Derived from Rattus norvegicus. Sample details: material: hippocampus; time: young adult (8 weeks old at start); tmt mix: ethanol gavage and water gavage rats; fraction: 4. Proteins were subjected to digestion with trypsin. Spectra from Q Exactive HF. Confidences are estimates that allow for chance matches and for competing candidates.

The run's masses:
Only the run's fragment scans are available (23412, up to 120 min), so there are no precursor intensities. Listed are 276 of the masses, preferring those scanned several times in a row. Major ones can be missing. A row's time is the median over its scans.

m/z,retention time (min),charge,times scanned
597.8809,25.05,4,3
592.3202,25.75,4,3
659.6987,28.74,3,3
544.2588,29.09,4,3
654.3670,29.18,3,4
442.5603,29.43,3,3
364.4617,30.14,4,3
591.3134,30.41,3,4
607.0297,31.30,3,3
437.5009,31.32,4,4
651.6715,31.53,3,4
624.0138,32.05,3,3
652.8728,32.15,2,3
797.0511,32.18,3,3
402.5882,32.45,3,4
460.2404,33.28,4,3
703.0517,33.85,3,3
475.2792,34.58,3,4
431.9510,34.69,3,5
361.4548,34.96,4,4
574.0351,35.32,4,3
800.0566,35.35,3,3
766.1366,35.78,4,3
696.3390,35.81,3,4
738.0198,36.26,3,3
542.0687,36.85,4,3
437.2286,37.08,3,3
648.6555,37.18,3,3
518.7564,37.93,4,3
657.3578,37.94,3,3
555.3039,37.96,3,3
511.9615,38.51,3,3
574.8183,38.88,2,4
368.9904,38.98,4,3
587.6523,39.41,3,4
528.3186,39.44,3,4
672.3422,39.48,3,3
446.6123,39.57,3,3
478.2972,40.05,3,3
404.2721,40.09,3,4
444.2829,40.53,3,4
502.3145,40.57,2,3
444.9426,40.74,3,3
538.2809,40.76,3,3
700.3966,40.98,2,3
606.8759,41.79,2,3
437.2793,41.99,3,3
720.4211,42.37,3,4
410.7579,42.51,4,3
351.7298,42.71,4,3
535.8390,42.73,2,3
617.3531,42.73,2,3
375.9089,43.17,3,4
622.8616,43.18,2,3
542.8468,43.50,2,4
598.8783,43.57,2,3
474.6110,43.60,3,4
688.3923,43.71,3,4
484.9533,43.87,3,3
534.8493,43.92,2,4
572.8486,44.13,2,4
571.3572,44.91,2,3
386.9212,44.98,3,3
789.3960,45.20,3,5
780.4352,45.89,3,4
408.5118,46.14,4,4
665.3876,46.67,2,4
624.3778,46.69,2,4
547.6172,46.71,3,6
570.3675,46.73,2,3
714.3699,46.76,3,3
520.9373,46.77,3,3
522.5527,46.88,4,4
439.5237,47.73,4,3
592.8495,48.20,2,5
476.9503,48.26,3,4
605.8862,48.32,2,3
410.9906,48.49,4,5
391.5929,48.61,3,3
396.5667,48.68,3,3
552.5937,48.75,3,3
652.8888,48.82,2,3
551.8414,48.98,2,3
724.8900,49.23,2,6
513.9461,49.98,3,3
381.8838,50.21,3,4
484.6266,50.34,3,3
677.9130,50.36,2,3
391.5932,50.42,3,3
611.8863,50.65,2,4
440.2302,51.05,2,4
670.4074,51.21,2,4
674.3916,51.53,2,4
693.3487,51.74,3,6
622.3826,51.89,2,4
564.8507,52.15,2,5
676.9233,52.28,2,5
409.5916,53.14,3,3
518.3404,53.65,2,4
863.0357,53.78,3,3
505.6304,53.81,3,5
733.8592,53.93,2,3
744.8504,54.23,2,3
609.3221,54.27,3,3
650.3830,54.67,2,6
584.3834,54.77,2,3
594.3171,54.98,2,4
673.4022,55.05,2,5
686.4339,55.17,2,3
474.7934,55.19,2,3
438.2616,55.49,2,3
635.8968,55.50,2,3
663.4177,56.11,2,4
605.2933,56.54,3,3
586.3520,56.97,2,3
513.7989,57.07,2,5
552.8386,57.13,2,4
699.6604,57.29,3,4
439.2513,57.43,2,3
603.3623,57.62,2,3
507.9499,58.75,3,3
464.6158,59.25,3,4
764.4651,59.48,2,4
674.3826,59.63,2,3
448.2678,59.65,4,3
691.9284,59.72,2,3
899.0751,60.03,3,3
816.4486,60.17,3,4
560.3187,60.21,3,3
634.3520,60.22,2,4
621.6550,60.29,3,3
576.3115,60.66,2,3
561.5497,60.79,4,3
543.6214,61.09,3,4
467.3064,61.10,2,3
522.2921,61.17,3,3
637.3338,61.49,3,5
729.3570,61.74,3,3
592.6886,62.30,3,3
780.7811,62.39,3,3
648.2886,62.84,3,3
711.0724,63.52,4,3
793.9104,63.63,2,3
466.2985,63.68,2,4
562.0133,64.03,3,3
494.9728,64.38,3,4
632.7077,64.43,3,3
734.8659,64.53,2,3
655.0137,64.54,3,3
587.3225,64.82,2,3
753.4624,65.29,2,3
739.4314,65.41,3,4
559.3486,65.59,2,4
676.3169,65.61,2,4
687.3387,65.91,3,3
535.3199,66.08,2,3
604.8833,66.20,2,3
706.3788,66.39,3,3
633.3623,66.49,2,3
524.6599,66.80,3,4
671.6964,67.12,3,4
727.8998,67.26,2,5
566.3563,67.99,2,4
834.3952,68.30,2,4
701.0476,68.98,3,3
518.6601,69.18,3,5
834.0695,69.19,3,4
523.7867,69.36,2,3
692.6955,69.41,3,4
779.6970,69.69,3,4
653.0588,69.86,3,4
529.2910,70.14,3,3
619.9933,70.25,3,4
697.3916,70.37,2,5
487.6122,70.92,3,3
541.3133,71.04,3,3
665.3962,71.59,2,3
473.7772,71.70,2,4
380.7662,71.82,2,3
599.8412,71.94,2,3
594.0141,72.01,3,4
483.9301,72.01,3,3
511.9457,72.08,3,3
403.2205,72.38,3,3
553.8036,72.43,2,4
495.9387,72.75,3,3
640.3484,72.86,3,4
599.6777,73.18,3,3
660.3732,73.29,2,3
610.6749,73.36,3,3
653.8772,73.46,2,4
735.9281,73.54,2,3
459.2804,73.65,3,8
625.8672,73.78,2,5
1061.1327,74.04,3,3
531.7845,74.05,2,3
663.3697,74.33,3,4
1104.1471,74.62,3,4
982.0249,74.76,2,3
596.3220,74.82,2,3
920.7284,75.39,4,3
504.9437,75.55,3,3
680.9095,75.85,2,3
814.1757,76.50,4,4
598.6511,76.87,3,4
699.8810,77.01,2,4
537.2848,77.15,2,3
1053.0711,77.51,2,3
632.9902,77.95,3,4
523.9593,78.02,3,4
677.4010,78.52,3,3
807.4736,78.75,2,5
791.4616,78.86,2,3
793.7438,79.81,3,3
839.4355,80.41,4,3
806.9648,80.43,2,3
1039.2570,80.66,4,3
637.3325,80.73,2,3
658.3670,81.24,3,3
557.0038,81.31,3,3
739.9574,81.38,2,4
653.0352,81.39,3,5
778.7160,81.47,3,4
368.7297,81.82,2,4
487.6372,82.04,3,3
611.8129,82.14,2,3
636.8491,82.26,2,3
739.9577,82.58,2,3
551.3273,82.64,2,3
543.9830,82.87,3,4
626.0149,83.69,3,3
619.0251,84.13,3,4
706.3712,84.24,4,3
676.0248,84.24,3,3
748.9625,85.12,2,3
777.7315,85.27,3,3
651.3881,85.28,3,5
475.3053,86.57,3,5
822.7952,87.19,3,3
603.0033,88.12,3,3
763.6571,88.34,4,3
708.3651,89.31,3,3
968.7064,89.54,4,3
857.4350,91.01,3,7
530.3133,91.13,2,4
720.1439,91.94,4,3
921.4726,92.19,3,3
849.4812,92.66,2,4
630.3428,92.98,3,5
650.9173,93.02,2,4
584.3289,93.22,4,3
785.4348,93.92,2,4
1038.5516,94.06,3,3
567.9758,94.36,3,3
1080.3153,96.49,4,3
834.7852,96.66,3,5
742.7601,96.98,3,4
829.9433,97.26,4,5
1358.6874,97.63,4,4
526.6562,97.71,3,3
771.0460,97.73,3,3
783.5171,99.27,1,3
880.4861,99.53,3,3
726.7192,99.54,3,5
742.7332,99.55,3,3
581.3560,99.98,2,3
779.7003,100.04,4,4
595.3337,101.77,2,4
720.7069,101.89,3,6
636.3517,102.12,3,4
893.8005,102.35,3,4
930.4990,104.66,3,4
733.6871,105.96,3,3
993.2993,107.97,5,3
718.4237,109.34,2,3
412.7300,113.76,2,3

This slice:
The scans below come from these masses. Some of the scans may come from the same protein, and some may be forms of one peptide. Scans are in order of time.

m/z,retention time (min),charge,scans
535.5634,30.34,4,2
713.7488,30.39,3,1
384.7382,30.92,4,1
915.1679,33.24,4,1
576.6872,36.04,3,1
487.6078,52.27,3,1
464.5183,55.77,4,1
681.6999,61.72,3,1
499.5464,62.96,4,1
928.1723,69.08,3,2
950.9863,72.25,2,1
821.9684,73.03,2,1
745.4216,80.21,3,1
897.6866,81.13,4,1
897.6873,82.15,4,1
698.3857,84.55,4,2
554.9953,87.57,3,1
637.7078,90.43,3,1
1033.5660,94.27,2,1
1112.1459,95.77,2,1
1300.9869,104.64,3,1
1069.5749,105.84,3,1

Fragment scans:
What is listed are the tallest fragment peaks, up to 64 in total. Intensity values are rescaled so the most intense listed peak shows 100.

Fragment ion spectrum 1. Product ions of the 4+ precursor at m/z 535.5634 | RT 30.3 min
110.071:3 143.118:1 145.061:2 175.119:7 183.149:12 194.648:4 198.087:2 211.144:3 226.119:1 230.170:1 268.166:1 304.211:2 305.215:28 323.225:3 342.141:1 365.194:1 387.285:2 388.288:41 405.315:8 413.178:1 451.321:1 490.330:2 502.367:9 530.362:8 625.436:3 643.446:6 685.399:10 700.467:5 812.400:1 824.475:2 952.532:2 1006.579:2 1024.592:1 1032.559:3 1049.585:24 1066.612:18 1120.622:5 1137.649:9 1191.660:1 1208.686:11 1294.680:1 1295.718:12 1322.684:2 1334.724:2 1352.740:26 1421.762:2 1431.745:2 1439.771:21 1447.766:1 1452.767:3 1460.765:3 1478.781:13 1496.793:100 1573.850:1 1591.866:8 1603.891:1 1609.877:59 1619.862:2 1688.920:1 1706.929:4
Fragment annotation:
mz,ion
175.119,y1 +R
685.399,y6
1066.612,y9 +PQR
1137.649,y10 +A
1208.686,y11 +A
1295.718,y12 +S
1352.740,y13 +G
1439.771,y14 +S
1496.793,y15 +G
1609.877,y16 +L
1706.929,y17 +P
530.362,b2 +(tmtpro)-KP
643.446,b3 +L
700.467,b4 +G
824.475,y7-NH3
952.532,y8-NH3
1049.585,y9-NH3
1120.622,y10-NH3
1191.660,y11-NH3
1334.724,y13-H2O
1421.762,y14-H2O
1478.781,y15-H2O
1591.866,y16-H2O
1688.920,y17-H2O
625.436,b3-H2O
405.315,a1
502.367,a2
145.061,int GS
183.149,int PL-CO
211.144,int PL
226.119,int PQ
268.166,int PLG
305.215,tag ion
Best candidate: (tmtpro)-KPLGSGSAAPQRPIATQR, low, 60% or K(tmtpro)PLGSGSAAPQRPIATQR, very low, 35%
The doubt is over which residue is modified.
Source protein: Microtubule-associated protein RP/EB family member 1 (Mapre1, Q66HR2)

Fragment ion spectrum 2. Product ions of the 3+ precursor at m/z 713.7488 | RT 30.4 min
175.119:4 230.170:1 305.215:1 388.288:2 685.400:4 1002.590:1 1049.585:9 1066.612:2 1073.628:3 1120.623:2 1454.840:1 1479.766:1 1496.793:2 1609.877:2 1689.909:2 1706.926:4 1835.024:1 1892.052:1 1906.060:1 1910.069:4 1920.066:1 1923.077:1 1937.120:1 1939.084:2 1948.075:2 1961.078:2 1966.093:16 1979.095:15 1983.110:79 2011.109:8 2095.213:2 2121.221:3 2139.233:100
Fragment annotation:
mz,ion
175.119,y1 +R
685.400,y6
1066.612,y9 +PQR
1496.793,y15
1609.877,y16 +L
1706.926,y17 +P
1002.590,b8
1073.628,b9 +A
1454.840,b12 +PQR
1049.585,y9-NH3
1120.623,y10-NH3
1479.766,y15-NH3
1689.909,y17-NH3
2139.233,prec
305.215,tag ion
Best candidate: (tmtpro)-KPLGSGSAAPQRPIATQR, medium, 70% or K(tmtpro)PLGSGSAAPQRPIATQR, very low, 20%
The doubt is over which residue is modified.
Source protein: Microtubule-associated protein RP/EB family member 1 (Mapre1, Q66HR2)

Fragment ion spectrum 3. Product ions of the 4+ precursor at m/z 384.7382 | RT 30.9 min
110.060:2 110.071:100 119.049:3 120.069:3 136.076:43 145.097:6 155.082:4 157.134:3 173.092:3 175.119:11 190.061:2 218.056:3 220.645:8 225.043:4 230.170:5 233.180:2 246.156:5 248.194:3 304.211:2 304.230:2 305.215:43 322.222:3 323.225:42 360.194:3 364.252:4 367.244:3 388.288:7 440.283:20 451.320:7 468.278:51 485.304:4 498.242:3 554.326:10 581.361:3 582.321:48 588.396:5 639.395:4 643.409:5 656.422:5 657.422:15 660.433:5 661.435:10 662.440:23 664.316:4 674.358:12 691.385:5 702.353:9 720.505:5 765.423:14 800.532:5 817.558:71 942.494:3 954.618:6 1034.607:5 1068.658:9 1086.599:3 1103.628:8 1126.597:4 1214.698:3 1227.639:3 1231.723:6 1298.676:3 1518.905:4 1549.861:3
Fragment annotation:
mz,ion
451.320,y1 +K(tmtpro)
304.211,y2 2+ +R
720.505,y3 +L
817.558,y4 +P
954.618,y5 +H
1068.658,y6 +N
468.278,b1 +(tmtpro)-Y
582.321,b2 +N
360.194,b3 2+ +H
800.532,y4-NH3
702.353,b3-NH3
440.283,a1
554.326,a2
691.385,a3
367.244,int PLR
110.071,imm. H
136.076,imm. Y
305.215,tag ion
Best candidate: (tmtpro)-YNHPLRK(tmtpro), high, 98%
Source protein: LMBR1 domain containing 2 (Lmbrd2, D3ZUP8)

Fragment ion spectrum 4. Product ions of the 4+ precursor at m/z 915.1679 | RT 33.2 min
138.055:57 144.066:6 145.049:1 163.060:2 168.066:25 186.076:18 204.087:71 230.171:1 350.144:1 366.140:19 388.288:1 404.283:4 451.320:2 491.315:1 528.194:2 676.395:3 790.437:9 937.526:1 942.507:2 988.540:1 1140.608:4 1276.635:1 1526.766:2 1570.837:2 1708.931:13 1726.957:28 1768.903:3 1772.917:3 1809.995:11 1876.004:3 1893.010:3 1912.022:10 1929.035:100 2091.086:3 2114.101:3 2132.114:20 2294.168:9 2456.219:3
Fragment annotation: none made
Best candidate: unknown

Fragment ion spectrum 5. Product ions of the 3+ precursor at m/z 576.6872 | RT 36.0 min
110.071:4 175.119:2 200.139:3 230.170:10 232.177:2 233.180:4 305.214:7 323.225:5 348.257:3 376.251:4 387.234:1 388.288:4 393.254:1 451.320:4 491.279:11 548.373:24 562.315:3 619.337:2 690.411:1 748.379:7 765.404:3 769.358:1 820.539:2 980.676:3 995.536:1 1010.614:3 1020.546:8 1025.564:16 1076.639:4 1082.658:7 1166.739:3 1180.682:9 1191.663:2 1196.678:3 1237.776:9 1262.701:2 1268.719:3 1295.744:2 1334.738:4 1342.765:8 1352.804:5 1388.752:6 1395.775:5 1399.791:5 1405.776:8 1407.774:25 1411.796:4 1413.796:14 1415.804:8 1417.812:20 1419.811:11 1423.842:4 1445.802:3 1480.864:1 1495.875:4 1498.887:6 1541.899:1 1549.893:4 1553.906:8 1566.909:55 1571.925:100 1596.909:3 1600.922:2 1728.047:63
Fragment annotation:
mz,ion
451.320,y1 +K(tmtpro)
548.373,y2 +P
980.676,y3 +K(tmtpro)
1166.739,y5 +GE
1237.776,y6 +A
1352.804,y7 +D
376.251,b1 +(tmtpro)-A
491.279,b2 +D
562.315,b3 +A
619.337,b4 +G
748.379,b5 +E
1180.682,b6 +K(tmtpro)
348.257,a1
1728.047,prec
305.214,tag ion
Best candidate: (tmtpro)-ADAGEK(tmtpro)PK(tmtpro), high, 99%
Source protein: Glutamine--tRNA ligase (Qars1, Q66H61)

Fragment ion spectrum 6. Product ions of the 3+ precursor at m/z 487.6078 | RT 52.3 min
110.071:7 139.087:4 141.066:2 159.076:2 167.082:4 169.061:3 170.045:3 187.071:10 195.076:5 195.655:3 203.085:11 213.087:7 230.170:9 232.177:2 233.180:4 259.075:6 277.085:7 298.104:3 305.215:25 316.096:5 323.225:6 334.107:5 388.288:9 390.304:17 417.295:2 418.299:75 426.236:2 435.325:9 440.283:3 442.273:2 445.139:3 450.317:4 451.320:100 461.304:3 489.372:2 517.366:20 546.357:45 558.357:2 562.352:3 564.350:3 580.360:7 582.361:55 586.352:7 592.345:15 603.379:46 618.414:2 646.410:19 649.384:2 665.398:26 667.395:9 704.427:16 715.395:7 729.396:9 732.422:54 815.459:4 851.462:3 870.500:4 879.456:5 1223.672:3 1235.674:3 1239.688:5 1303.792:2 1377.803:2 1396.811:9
Fragment annotation:
mz,ion
451.320,y1 +K(tmtpro)
582.361,y2 +M
729.396,y3 +M(ox)
418.299,b1 +(tmtpro)-L
546.357,b2 +Q
603.379,b3 +G
732.422,b4 +E
879.456,b5 +M(ox)
564.350,y2-H2O
665.398,y3-CH4SO
586.352,b3-NH3
715.395,b4-NH3
815.459,b5-CH4SO
390.304,a1
704.427,a4
851.462,a5
159.076,int GE-CO
169.061,int GE-H2O
187.071,int GE
259.075,int EM(ox)-H2O
277.085,int EM(ox)
316.096,int GEM(ox)-H2O
334.107,int GEM(ox)
305.215,tag ion
Best candidate: (tmtpro)-LQGEM(ox)MK(tmtpro), high, 99%
Source protein: Vesicle-associated membrane protein-associated protein A (Vapa, Q9Z270)

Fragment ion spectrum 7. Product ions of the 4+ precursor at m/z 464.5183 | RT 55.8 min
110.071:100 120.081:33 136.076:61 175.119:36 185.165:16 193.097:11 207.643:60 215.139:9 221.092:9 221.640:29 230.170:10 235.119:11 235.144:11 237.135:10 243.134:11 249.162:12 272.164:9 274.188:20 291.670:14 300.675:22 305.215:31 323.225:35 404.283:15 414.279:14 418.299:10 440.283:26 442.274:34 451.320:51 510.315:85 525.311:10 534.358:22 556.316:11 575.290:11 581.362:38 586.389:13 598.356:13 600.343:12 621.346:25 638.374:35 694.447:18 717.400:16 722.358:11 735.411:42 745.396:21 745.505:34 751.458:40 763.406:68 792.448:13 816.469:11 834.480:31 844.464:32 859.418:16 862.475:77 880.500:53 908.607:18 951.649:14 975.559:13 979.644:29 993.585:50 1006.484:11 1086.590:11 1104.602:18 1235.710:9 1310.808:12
Fragment annotation:
mz,ion
175.119,y1 +R
274.188,y2 +V
510.315,y4 +HV
638.374,y5 +Q
751.458,y6 +L
880.500,y7 +E
993.585,y8 +I
442.274,b1 +(tmtpro)-H
221.640,b1 2+
272.164,b2 2+ +T
600.343,b3 +G
300.675,b3 2+
763.406,b4 +Y
862.475,b5 +V
975.559,b6 +I
1104.602,b7 +E
621.346,y5-NH3
525.311,b2-H2O
291.670,b3-H2O 2+
745.396,b4-H2O
844.464,b5-H2O
1086.590,b7-H2O
414.279,a1
735.411,a4
834.480,a5
193.097,int GY-CO
215.139,int IE-CO
221.092,int GY
237.135,int HV
243.134,int IE
110.071,imm. H
136.076,imm. Y
305.215,tag ion
Best candidate: (tmtpro)-HTGYVIELQHVVR, high, 99%
Source protein: Glutamine--tRNA ligase (Qars1, Q66H61)

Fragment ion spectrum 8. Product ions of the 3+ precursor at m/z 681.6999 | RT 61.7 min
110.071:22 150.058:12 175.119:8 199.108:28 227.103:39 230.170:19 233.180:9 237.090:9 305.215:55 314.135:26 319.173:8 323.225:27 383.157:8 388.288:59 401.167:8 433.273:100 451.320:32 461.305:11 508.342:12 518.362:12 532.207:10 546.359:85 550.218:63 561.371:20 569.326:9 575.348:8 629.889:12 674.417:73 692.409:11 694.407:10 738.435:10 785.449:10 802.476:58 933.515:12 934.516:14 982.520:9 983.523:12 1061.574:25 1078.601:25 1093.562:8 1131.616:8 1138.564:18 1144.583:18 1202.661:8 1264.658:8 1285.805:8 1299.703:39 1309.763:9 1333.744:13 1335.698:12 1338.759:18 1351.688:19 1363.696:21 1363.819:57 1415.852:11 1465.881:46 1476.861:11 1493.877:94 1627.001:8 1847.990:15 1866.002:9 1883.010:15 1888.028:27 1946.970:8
Fragment annotation:
mz,ion
150.058,y1 +M
237.090,y2 +S
550.218,y5 +PES
982.520,y6 +K(tmtpro)
433.273,b1 +(tmtpro)-Q
546.359,b2 +I
674.417,b3 +Q
802.476,b4 +Q
933.515,b5 +M
1061.574,b6 +Q
1493.877,b7 +K(tmtpro)
532.207,y5-H2O
1093.562,y7-NH3
785.449,b4-NH3
1476.861,b7-NH3
738.435,b7-H2O 2+
518.362,a2
1465.881,a7
199.108,int PE-CO
227.103,int PE
314.135,int PES
401.167,int PESS
561.371,int QK(tmtpro)
692.409,int MQK(tmtpro)
305.215,tag ion
934.516,b5 iso1
Best candidate: (tmtpro)-QIQQMQK(tmtpro)PESSM, high, 99%
Source protein: Protein FAM81A (Fam81a, D4A7T8)

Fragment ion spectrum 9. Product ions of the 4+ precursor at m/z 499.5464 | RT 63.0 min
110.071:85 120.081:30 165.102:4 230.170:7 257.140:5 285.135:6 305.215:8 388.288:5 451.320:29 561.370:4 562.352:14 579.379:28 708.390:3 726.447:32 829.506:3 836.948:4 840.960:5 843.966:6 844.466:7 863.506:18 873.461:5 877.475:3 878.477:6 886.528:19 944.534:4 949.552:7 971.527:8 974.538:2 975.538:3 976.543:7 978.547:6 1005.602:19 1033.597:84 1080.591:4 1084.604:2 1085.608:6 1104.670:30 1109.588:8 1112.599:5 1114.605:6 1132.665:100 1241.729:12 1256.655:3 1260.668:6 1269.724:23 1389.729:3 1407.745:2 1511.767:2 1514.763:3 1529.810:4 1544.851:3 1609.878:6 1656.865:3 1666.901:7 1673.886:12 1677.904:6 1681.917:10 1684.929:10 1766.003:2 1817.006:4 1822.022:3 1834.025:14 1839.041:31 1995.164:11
Fragment annotation:
mz,ion
451.320,y1 +K(tmtpro)
579.379,y2 +Q
726.447,y3 +F
863.506,y4 +H
1132.665,b7
1269.724,b8 +H
1544.851,b10 +FQ
561.370,y2-H2O
562.352,y2-NH3
1104.670,a7
1241.729,a8
1995.164,prec
257.140,int HF-CO
285.135,int HF
110.071,imm. H
120.081,imm. F
305.215,tag ion
Best candidate: (tmtpro)-ELSTQRLHFQK(tmtpro), medium, 75%
Source protein: Family with sequence similarity 186, member B (Fam186b, D4ADP4), if the peptide is right

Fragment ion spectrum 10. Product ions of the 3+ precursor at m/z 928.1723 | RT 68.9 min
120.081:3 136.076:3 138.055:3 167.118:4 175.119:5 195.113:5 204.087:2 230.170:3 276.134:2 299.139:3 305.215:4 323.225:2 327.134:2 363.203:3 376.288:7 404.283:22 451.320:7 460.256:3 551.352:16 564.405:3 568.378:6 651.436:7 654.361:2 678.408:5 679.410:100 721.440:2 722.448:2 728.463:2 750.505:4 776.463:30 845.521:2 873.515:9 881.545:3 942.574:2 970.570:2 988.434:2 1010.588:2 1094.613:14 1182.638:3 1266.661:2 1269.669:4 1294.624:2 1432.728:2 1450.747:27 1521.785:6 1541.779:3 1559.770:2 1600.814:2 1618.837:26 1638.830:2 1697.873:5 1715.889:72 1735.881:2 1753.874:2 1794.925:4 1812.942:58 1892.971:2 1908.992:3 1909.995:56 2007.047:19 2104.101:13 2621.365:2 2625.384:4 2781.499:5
Fragment annotation:
mz,ion
175.119,y1 +R
722.448,y3 +K(tmtpro)D
1094.613,y7
1266.661,y9 +GD
1450.747,y11 +PS
1521.785,y12 +A
1618.837,y13 +P
1715.889,y14 +P
1812.942,y15 +P
1909.995,y16 +P
2007.047,y17 +P
2104.101,y18 +P
404.283,b1 +(tmtpro)-V
551.352,b2 +F
679.410,b3 +Q
776.463,b4 +P
873.515,b5 +P
970.570,b6 +P
1432.728,y11-H2O
1600.814,y13-H2O
1697.873,y14-H2O
1794.925,y15-H2O
1892.971,y16-NH3
376.288,a1
845.521,a5
942.574,a6
167.118,int PP-CO
195.113,int PP
276.134,int FQ
363.203,int PPPA
460.256,int PPPPA
120.081,imm. F
305.215,tag ion
Best candidate: (tmtpro)-VFQPPPPPPAPSGDAATEK(tmtpro)DR, high, 99%
Source protein: Neurabin-2 (Ppp1r9b, O35274)

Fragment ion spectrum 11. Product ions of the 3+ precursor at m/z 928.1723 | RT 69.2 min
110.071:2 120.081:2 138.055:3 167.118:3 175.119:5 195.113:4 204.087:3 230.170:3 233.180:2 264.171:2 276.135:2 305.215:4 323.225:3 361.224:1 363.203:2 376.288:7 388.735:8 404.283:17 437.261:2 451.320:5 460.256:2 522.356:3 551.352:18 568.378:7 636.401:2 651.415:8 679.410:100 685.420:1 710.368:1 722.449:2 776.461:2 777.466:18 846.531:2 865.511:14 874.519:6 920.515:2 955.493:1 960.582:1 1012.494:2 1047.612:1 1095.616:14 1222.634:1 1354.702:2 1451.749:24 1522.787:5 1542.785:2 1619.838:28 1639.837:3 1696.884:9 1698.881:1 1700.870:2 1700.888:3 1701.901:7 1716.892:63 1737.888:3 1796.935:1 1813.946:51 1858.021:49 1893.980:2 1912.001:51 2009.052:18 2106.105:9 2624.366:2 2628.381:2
Same precursor as scan 10 and at about the same time. Recurring here: scan 10's b1, b2, b3, b4, y1 and y3.
Fragment annotation:
mz,ion
175.119,y1 +R
722.449,y3 +K(tmtpro)D
955.493,y16 2+
404.283,b1 +(tmtpro)-V
551.352,b2 +F
679.410,b3 +Q
776.461,b4 +P
1813.946,b16-NH3
376.288,a1
651.415,a3
363.203,int PPPA
460.256,int PPPPA
120.081,imm. F
305.215,tag ion
Best candidate: (tmtpro)-VFQPPPPPPAPSGDAATEK(tmtpro)DR, fairly high, 90%
Source protein: Neurabin-2 (Ppp1r9b, O35274)

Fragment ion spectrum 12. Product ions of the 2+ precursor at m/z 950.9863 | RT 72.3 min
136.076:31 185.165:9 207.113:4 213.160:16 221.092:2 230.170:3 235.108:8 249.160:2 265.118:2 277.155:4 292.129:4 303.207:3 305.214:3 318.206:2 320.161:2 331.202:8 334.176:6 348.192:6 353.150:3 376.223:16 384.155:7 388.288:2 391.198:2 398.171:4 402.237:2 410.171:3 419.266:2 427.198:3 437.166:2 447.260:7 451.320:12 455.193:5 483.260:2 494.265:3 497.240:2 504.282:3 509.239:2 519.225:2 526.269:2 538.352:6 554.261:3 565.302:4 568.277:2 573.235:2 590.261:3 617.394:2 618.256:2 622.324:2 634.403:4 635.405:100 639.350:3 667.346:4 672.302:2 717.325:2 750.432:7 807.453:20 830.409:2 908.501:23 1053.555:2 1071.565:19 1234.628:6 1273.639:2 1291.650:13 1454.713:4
Fragment annotation:
mz,ion
451.320,y1 +K(tmtpro)
538.352,y2 +S
635.405,y3 +P
750.432,y4 +D
807.453,y5 +G
908.501,y6 +T
1071.565,y7 +Y
1234.628,y8 +Y
1291.650,y9 +G
1454.713,y10 +Y
213.160,b2 +VL
376.223,b3 +Y
447.260,b4 +A
667.346,b6 +YG
830.409,b7 +Y
617.394,y3-H2O
1053.555,y7-H2O
1273.639,y9-H2O
185.165,a2
419.266,a4
639.350,a6
207.113,int YA-CO
221.092,int YG
235.108,int YA
249.160,int LY-CO
265.118,int YT
277.155,int LY
292.129,int AYG
348.192,int LYA
384.155,int YGY
398.171,int YAY
437.166,int YTGD
455.193,int YAYG
136.076,imm. Y
305.214,tag ion
Best candidate: VLYAYGYYTGDPSK(tmtpro), high, 99%
Source protein: Microsomal glutathione S-transferase 3 (Mgst3, D4ADS4)

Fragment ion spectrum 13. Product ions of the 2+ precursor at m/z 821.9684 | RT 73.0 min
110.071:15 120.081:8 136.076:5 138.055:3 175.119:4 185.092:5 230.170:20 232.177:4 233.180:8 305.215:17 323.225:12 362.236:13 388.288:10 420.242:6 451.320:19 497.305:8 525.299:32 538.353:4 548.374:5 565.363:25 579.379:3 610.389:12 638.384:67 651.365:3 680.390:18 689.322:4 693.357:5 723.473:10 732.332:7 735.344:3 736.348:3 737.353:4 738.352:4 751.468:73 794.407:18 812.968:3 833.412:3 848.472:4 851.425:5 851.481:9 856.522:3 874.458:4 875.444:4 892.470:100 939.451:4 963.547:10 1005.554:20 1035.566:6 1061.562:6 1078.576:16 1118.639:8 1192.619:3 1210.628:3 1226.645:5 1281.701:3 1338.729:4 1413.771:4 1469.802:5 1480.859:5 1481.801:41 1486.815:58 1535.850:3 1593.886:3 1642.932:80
Fragment annotation:
mz,ion
451.320,y1 +K(tmtpro)
565.363,y2 +N
680.390,y3 +D
892.470,y5 +PD
1005.554,y6 +L
1118.639,y7 +L
1281.701,y8 +Y
362.236,b1 +(tmtpro)-G
525.299,b2 +Y
638.384,b3 +L
751.468,b4 +L
963.547,b6 +PD
1078.576,b7 +D
1192.619,b8 +N
874.458,y5-H2O
875.444,y5-NH3
497.305,a2
610.389,a3
723.473,a4
812.968,prec-H2O 2+
1642.932,prec
136.076,imm. Y
305.215,tag ion
Best candidate: (tmtpro)-GYLLPDDNK(tmtpro), high, 99%
Source protein: Synaptotagmin-like protein 5 (Sytl5, Q812E4)

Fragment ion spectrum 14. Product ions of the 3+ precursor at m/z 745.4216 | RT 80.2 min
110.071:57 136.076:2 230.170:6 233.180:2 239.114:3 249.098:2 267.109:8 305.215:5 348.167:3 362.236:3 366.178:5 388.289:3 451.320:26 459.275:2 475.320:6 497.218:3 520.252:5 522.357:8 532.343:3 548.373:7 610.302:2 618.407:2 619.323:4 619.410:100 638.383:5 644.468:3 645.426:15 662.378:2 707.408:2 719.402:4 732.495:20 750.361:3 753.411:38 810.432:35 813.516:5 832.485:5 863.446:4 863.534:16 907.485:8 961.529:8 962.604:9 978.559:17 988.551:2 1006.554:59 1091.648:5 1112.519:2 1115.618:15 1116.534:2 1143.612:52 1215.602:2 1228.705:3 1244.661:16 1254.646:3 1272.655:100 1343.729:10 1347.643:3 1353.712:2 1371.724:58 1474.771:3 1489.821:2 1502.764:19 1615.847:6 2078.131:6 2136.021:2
Fragment annotation:
mz,ion
451.320,y1 +K(tmtpro)
522.357,y2 +A
619.410,y3 +P
732.495,y4 +L
863.534,y5 +M
962.604,y6 +V
1091.648,y7 +E
1228.705,y8 +H
362.236,b1 +(tmtpro)-G
475.320,b2 +L
638.383,b3 +Y
753.411,b4 +D
810.432,b5 +G
907.485,b6 +P
1006.554,b7 +V
1143.612,b8 +H
1272.655,b9 +E
1371.724,b10 +V
1502.764,b11 +M
1615.847,b12 +L
988.551,b7-H2O
1254.646,b9-H2O
1353.712,b10-H2O
978.559,a7
1115.618,a8
1244.661,a9
1343.729,a10
1474.771,a11
239.114,int HE-CO
249.098,int HE-H2O
267.109,int HE
348.167,int VHE-H2O
366.178,int VHE
497.218,int HEVM
110.071,imm. H
136.076,imm. Y
305.215,tag ion
Best candidate: (tmtpro)-GLYDGPVHEVMLPAK(tmtpro), high, 99%
Source protein: Dihydropyrimidinase-related protein 4 (Dpysl4, Q62951)

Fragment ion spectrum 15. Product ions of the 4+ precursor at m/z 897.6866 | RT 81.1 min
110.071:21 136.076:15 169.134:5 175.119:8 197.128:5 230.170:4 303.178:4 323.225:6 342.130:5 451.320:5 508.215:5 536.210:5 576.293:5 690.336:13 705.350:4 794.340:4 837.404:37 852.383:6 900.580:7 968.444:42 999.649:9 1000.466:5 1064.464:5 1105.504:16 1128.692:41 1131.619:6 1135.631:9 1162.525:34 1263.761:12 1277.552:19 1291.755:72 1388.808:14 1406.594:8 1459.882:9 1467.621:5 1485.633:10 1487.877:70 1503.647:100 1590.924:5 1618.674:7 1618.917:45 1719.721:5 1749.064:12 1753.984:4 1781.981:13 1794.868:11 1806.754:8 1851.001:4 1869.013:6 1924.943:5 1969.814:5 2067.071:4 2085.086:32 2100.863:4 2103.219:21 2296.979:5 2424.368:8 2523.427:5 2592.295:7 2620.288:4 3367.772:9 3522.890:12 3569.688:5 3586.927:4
Fragment annotation:
mz,ion
175.119,y1 +R
303.178,y2 +Q
576.293,y4 +C(cam)I
690.336,y5 +N
837.404,y6 +F
968.444,y7 +M
1105.504,y8 +H
1162.525,y9 +G
1277.552,y10 +N(deam)
1406.594,y11 +E
1503.647,y12 +P
1618.674,y13 +D
1719.721,y14 +T
1806.754,y15 +S
1969.814,y16 +Y
2100.863,y17 +M
2296.979,y19 +PV
900.580,b2 +(tmtpro)-YK(tmtpro)
999.649,b3 +V
1128.692,b4 +E
1291.755,b5 +Y
1388.808,b6 +P
1487.877,b7 +V
1618.917,b8 +M
1781.981,b9 +Y
1869.013,b10 +S
2085.086,b12 +TD
2620.288,b17
1485.633,y12-H2O
1851.001,b10-H2O
2067.071,b12-H2O
1263.761,a5
1459.882,a7
1590.924,a8
1753.984,a9
2592.295,a17
169.134,int PV-CO
197.128,int PV
342.130,int DPE
536.210,int PEN(deam)GH
110.071,imm. H
136.076,imm. Y
Best candidate: (tmtpro)-YK(tmtpro)VEYPVMYSTDPEN(deam)GHMFNC(cam)IQR, high, 99%
Source protein: Microsomal glutathione S-transferase 3 (Mgst3, D4ADS4)

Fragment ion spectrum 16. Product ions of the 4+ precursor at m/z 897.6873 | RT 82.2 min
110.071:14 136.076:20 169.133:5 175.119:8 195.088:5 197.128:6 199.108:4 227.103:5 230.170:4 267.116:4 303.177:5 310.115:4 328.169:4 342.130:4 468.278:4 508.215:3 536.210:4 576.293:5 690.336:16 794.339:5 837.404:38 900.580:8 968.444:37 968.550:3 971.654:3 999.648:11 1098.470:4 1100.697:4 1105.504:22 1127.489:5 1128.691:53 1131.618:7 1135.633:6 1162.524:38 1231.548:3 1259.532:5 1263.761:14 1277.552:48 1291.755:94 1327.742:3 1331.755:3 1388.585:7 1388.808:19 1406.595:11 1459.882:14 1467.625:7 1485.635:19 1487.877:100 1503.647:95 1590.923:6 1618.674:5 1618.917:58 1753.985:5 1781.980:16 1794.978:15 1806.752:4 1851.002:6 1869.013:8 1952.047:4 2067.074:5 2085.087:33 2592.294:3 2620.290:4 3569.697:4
Same precursor as scan 15. Recurring here: scan 15's y7, y8, y9, y10, y11, y12, y13 and y15.
Fragment annotation:
mz,ion
175.119,y1 +R
303.177,y2 +Q
576.293,y4 +C(cam)I
690.336,y5 +N
837.404,y6 +F
968.444,y7 +M
1105.504,y8 +H
1162.524,y9 +G
1277.552,y10 +N(deam)
1406.595,y11 +E
1503.647,y12 +P
1618.674,y13 +D
1806.752,y15 +ST
468.278,b1 +(tmtpro)-Y
900.580,b2 +K(tmtpro)
999.648,b3 +V
1128.691,b4 +E
1291.755,b5 +Y
1388.808,b6 +P
1487.877,b7 +V
1618.917,b8 +M
1781.980,b9 +Y
1869.013,b10 +S
2085.087,b12 +TD
2620.290,b17
1388.585,y11-H2O
1485.635,y12-H2O
1851.002,b10-H2O
1952.047,b11-H2O
2067.074,b12-H2O
971.654,a3
1100.697,a4
1263.761,a5
1459.882,a7
1590.923,a8
1753.985,a9
2592.294,a17
169.133,int PV-CO
195.088,int GH
197.128,int PV
199.108,int PE-CO
227.103,int PE
310.115,int N(deam)GH
328.169,int PVM
342.130,int DPE
536.210,int PEN(deam)GH
110.071,imm. H
136.076,imm. Y
Best candidate: (tmtpro)-YK(tmtpro)VEYPVMYSTDPEN(deam)GHMFNC(cam)IQR, high, 99%
Source protein: Microsomal glutathione S-transferase 3 (Mgst3, D4ADS4)

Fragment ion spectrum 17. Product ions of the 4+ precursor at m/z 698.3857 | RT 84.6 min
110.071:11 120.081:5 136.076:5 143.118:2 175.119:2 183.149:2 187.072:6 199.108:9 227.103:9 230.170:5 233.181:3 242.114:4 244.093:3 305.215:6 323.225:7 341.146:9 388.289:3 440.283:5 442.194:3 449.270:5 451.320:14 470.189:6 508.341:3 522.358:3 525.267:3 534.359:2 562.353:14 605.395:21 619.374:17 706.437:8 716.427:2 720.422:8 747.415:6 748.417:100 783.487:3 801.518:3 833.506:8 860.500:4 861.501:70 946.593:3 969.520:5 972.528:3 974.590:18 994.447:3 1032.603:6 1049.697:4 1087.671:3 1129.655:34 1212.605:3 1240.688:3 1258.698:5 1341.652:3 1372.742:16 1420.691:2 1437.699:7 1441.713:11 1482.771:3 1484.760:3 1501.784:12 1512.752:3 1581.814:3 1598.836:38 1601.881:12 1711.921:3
Fragment annotation: none made
Best candidate: unidentified

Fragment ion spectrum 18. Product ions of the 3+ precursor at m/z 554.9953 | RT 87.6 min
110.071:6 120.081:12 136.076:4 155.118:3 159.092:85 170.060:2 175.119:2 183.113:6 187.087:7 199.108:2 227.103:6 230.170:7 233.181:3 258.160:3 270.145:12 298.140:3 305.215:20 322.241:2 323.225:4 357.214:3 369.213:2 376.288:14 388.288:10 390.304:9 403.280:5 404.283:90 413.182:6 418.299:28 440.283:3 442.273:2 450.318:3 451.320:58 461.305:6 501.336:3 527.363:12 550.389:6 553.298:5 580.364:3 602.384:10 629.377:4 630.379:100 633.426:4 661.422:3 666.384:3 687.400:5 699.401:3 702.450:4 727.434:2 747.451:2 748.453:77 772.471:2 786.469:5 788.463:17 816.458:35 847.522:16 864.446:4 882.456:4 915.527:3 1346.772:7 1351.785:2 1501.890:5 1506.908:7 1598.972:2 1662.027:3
Fragment annotation:
mz,ion
451.320,y1 +K(tmtpro)
550.389,y2 +V
633.426,y3 +T(-h2o)
748.453,y4 +D
847.522,y5 +V
404.283,b1 +(tmtpro)-V
501.336,b2 +P
630.379,b3 +E
816.458,b4 +W
915.527,b5 +V
376.288,a1
602.384,a3
788.463,a4
155.118,int T(-h2o)V-CO
183.113,int T(-h2o)V
199.108,int PE-CO
227.103,int PE
298.140,int VDT(-h2o)
413.182,int PEW
159.092,imm. W
305.215,tag ion
Best candidate: (tmtpro)-VPEWVDT(-h2o)VK(tmtpro), fairly high, 85%
Source protein: Small ribosomal subunit protein eS19 (Rps19, P17074)

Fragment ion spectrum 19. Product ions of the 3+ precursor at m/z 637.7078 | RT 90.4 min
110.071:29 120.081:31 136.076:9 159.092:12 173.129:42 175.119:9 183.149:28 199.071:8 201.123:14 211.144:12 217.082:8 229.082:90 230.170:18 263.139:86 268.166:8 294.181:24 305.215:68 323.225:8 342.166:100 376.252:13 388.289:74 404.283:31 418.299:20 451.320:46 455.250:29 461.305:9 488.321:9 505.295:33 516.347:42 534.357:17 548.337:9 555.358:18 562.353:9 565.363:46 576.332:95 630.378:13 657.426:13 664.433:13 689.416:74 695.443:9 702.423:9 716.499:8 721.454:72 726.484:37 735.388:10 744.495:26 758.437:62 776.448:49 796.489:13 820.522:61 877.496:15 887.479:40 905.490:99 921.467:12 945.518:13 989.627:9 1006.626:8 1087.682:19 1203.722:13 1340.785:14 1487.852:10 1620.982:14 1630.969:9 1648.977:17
Fragment annotation:
mz,ion
263.139,y2 +PF
695.443,y3 +K(tmtpro)
796.489,y4 +T
1006.626,y6 +PL
376.252,b1 +(tmtpro)-A
505.295,b2 +E
576.332,b3 +A
689.416,b4 +L
776.448,b5 +S
905.490,b6 +E
1648.977,b10
758.437,b5-H2O
887.479,b6-H2O
1630.969,b10-H2O
548.337,a3
877.496,a6
1620.982,a10
744.495,int PLTK(tmtpro)
120.081,imm. F
305.215,tag ion
Best candidate: (tmtpro)-AEALSEPLTK(tmtpro)PF, high, 99%
Source protein: Calpain-7 (Capn7, Q499T5)

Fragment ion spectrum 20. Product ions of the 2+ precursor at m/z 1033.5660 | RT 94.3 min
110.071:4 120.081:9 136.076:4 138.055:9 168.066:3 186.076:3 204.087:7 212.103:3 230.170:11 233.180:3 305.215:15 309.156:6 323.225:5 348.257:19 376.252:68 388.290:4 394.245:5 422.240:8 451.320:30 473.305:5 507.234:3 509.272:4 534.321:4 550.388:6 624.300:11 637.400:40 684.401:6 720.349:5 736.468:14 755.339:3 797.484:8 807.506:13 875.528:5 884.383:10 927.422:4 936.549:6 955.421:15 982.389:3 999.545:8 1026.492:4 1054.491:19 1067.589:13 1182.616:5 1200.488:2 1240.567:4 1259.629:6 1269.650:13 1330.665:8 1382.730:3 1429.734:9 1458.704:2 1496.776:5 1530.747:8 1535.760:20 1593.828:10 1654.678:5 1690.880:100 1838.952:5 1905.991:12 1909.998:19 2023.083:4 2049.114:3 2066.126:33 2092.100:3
Fragment annotation:
mz,ion
451.320,y1 +K(tmtpro)
637.400,y2 +W
736.468,y3 +V
807.506,y4 +A
936.549,y5 +E
1067.589,y6 +M
1182.616,y7 +D
1269.650,y8 +S
1382.730,y9 +I
1496.776,y10 +N
1593.828,y11 +P
1690.880,y12 +P
376.252,b1 +(tmtpro)-A
473.305,b2 +P
684.401,b4 +PN
797.484,b5 +I
999.545,b7 +SD
1259.629,b9 +ME
1330.665,b10 +A
1429.734,b11 +V
348.257,a1
2066.126,prec
212.103,int PN
309.156,int PPN
422.240,int PPNI
509.272,int PPNIS
624.300,int PPNISD
305.215,tag ion
Best candidate: (tmtpro)-APPNISDMEAVWK(tmtpro), high, 99%
Source protein: Vesicle-associated membrane protein-associated protein A (Vapa, Q9Z270)

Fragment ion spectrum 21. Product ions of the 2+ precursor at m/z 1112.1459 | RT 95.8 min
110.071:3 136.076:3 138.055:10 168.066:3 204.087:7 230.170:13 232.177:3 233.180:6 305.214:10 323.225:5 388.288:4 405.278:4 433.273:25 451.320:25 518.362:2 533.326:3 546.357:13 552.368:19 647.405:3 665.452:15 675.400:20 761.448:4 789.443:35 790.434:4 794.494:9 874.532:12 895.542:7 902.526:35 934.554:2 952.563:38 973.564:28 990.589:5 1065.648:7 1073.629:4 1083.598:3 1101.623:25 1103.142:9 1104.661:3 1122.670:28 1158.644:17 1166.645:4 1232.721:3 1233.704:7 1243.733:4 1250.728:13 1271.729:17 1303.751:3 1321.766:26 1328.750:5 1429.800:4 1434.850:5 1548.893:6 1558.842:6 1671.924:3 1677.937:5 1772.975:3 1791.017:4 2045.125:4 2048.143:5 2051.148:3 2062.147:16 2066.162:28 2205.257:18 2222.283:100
Fragment annotation:
mz,ion
451.320,y1 +K(tmtpro)
552.368,y2 +T
665.452,y3 +L
794.494,y4 +E
895.542,y5 +T
952.563,y6 +G
1065.648,y7 +I
533.326,y7 2+
1122.670,y8 +G
1250.728,y9 +Q
1321.766,y10 +A
1434.850,y11 +I
1548.893,y12 +N
1677.937,y13 +E
1791.017,y14 +L
433.273,b1 +(tmtpro)-Q
546.357,b2 +L
675.400,b3 +E
789.443,b4 +N
902.526,b5 +I
973.564,b6 +A
1101.623,b7 +Q
1158.644,b8 +G
1271.729,b9 +I
1328.750,b10 +G
1429.800,b11 +T
1558.842,b12 +E
1671.924,b13 +L
1772.975,b14 +T
934.554,y6-H2O
1104.661,y8-H2O
1232.721,y9-H2O
1233.704,y9-NH3
1303.751,y10-H2O
405.278,a1
518.362,a2
647.405,a3
761.448,a4
874.532,a5
1073.629,a7
1243.733,a9
1103.142,prec-H2O 2+
305.214,tag ion
Best candidate: (tmtpro)-QLENIAQGIGTELTK(tmtpro), high, 99%
Source protein: Protein phosphatase 4, regulatory subunit 4 (Ppp4r4, A0A8I6ADF5)

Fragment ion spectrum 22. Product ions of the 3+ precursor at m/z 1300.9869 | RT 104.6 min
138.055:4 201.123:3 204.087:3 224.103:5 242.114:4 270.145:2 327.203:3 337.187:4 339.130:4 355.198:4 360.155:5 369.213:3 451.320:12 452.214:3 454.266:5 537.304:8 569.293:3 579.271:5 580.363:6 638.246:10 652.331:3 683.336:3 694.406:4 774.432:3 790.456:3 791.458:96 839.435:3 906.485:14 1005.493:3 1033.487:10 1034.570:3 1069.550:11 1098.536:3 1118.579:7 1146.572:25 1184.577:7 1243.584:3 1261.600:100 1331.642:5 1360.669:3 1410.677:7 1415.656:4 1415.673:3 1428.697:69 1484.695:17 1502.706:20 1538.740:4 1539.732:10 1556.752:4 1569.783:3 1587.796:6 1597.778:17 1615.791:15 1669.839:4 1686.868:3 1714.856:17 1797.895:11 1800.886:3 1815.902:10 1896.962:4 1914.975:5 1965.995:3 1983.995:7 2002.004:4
Fragment annotation:
mz,ion
451.320,y1 +K(tmtpro)
580.363,y2 +E
694.406,y3 +N
791.458,y4 +P
906.485,y5 +D
1069.550,y6 +Y
1184.577,y7 +D
1331.642,y8 +F
1428.697,y9 +P
1556.752,y10 +Q
1669.839,y11 +L
1800.886,y12 +M
579.271,b4
1033.487,b9
1146.572,b10 +I
1261.600,b11 +D
1415.673,b13 +PG
1502.706,b14 +S
1615.791,b15 +I
1714.856,b16 +V
1815.902,b17 +T
1914.975,b18 +V
2002.004,b19 +S
774.432,y4-NH3
1410.677,y9-H2O
1538.740,y10-H2O
1539.732,y10-NH3
1243.584,b11-H2O
1484.695,b14-H2O
1597.778,b15-H2O
1797.895,b17-H2O
1896.962,b18-H2O
1983.995,b19-H2O
1005.493,a9
1118.579,a10
1587.796,a15
1686.868,a16
201.123,int SI
224.103,int PGS-H2O
242.114,int PGS
355.198,int PGSI
360.155,int PFD
454.266,int PGSIV
638.246,int PFDYD
Best candidate: YC(cam)VRPNSGVIDPGSIVTVSVMLQPFDYDPNEK(tmtpro), high, 99%
Source protein: Vesicle-associated membrane protein-associated protein A (Vapa, Q9Z270)

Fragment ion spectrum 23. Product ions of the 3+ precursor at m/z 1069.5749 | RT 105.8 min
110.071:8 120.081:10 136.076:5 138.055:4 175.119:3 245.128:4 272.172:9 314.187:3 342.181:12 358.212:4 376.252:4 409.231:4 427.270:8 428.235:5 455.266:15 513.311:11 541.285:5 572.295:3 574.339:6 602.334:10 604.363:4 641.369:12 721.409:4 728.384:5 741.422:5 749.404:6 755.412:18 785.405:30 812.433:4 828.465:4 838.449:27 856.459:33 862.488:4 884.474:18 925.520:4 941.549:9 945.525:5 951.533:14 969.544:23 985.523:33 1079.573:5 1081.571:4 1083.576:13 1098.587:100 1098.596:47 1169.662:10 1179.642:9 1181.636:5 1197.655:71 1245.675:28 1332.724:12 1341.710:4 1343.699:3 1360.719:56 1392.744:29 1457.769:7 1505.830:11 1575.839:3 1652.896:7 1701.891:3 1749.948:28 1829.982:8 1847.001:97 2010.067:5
Fragment annotation:
mz,ion
175.119,y1 +R
272.172,y2 +P
409.231,y3 +H
572.295,y4 +Y
728.384,y6 +GV
785.405,y7 +G
884.474,y8 +V
985.523,y9 +T
1245.675,y11 +FL
1392.744,y12 +F
1505.830,y13 +L
1652.896,y14 +F
1749.948,y15 +P
1847.001,y16 +P
2010.067,y17 +Y
376.252,b1 +(tmtpro)-A
513.311,b2 +H
641.369,b3 +Q
755.412,b4 +N
856.459,b5 +T
969.544,b6 +L
1098.587,b7 +E
1197.655,b8 +V
1360.719,b9 +Y
1457.769,b10 +P
1701.891,b12 +PF
1829.982,y16-NH3
838.449,b5-H2O
951.533,b6-H2O
541.285,b7-NH3 2+
1179.642,b8-H2O
1343.699,b9-NH3
828.465,a5
941.549,a6
1169.662,a8
1332.724,a9
245.128,int PF
342.181,int PPF
358.212,int PFL
455.266,int PPFL
602.334,int PPFLF
749.404,int PPFLFF
110.071,imm. H
120.081,imm. F
136.076,imm. Y
Best candidate: (tmtpro)-AHQNTLEVYPPFLFFLTVGGVYHPR, high, 99%
Source protein: Microsomal glutathione S-transferase 3 (Mgst3, D4ADS4)

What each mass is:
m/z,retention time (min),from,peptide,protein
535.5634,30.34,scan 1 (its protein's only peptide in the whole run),(tmtpro)-KPLGSGSAAPQRPIATQR (site uncertain),Mapre1 (rests on one peptide)
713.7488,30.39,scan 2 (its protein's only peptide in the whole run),(tmtpro)-KPLGSGSAAPQRPIATQR (site uncertain),Mapre1 (rests on one peptide)
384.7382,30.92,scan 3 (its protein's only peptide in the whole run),(tmtpro)-YNHPLRK(tmtpro),Lmbrd2 (rests on one peptide)
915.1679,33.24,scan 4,unknown,-
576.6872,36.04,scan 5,(tmtpro)-ADAGEK(tmtpro)PK(tmtpro),Qars1
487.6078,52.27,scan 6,(tmtpro)-LQGEM(ox)MK(tmtpro),Vapa
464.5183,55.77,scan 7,(tmtpro)-HTGYVIELQHVVR,Qars1
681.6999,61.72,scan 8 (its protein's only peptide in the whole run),(tmtpro)-QIQQMQK(tmtpro)PESSM,Fam81a (rests on one peptide)
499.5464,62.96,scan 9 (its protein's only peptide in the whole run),(tmtpro)-ELSTQRLHFQK(tmtpro) (uncertain),"Fam186b, if the peptide is right (rests on one peptide)"
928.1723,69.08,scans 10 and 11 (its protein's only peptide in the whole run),(tmtpro)-VFQPPPPPPAPSGDAATEK(tmtpro)DR,Ppp1r9b (rests on one peptide)
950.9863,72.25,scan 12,VLYAYGYYTGDPSK(tmtpro),Mgst3
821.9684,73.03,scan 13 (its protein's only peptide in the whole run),(tmtpro)-GYLLPDDNK(tmtpro),Sytl5 (rests on one peptide)
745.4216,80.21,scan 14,(tmtpro)-GLYDGPVHEVMLPAK(tmtpro),Dpysl4
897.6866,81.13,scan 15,(tmtpro)-YK(tmtpro)VEYPVMYSTDPEN(deam)GHMFNC(cam)IQR,Mgst3
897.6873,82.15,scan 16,(tmtpro)-YK(tmtpro)VEYPVMYSTDPEN(deam)GHMFNC(cam)IQR,Mgst3
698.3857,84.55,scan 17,unknown,-
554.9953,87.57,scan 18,(tmtpro)-VPEWVDT(-h2o)VK(tmtpro),Rps19
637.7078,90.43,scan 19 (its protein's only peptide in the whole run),(tmtpro)-AEALSEPLTK(tmtpro)PF,Capn7 (rests on one peptide)
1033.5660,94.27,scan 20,(tmtpro)-APPNISDMEAVWK(tmtpro),Vapa
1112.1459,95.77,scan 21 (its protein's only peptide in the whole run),(tmtpro)-QLENIAQGIGTELTK(tmtpro),Ppp4r4 (rests on one peptide)
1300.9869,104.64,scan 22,YC(cam)VRPNSGVIDPGSIVTVSVMLQPFDYDPNEK(tmtpro),Vapa
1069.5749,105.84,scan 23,(tmtpro)-AHQNTLEVYPPFLFFLTVGGVYHPR,Mgst3

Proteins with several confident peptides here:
- Scans 5 and 7: 2 peptides of Glutamine--tRNA ligase (Qars1, Q66H61). These scans cover residues 640-652 and 668-675 of its 775 residues.
- Scans 6, 20 and 22: 3 peptides of Vesicle-associated membrane protein-associated protein A (Vapa, Q9Z270). These scans cover residues 59-90, 102-114 and 182-188 of its 249 residues.
- Scans 12, 15, 16 and 23: 3 peptides of Microsomal glutathione S-transferase 3 (Mgst3, D4ADS4). These scans cover residues 105-153 and 167-180 of its 221 residues.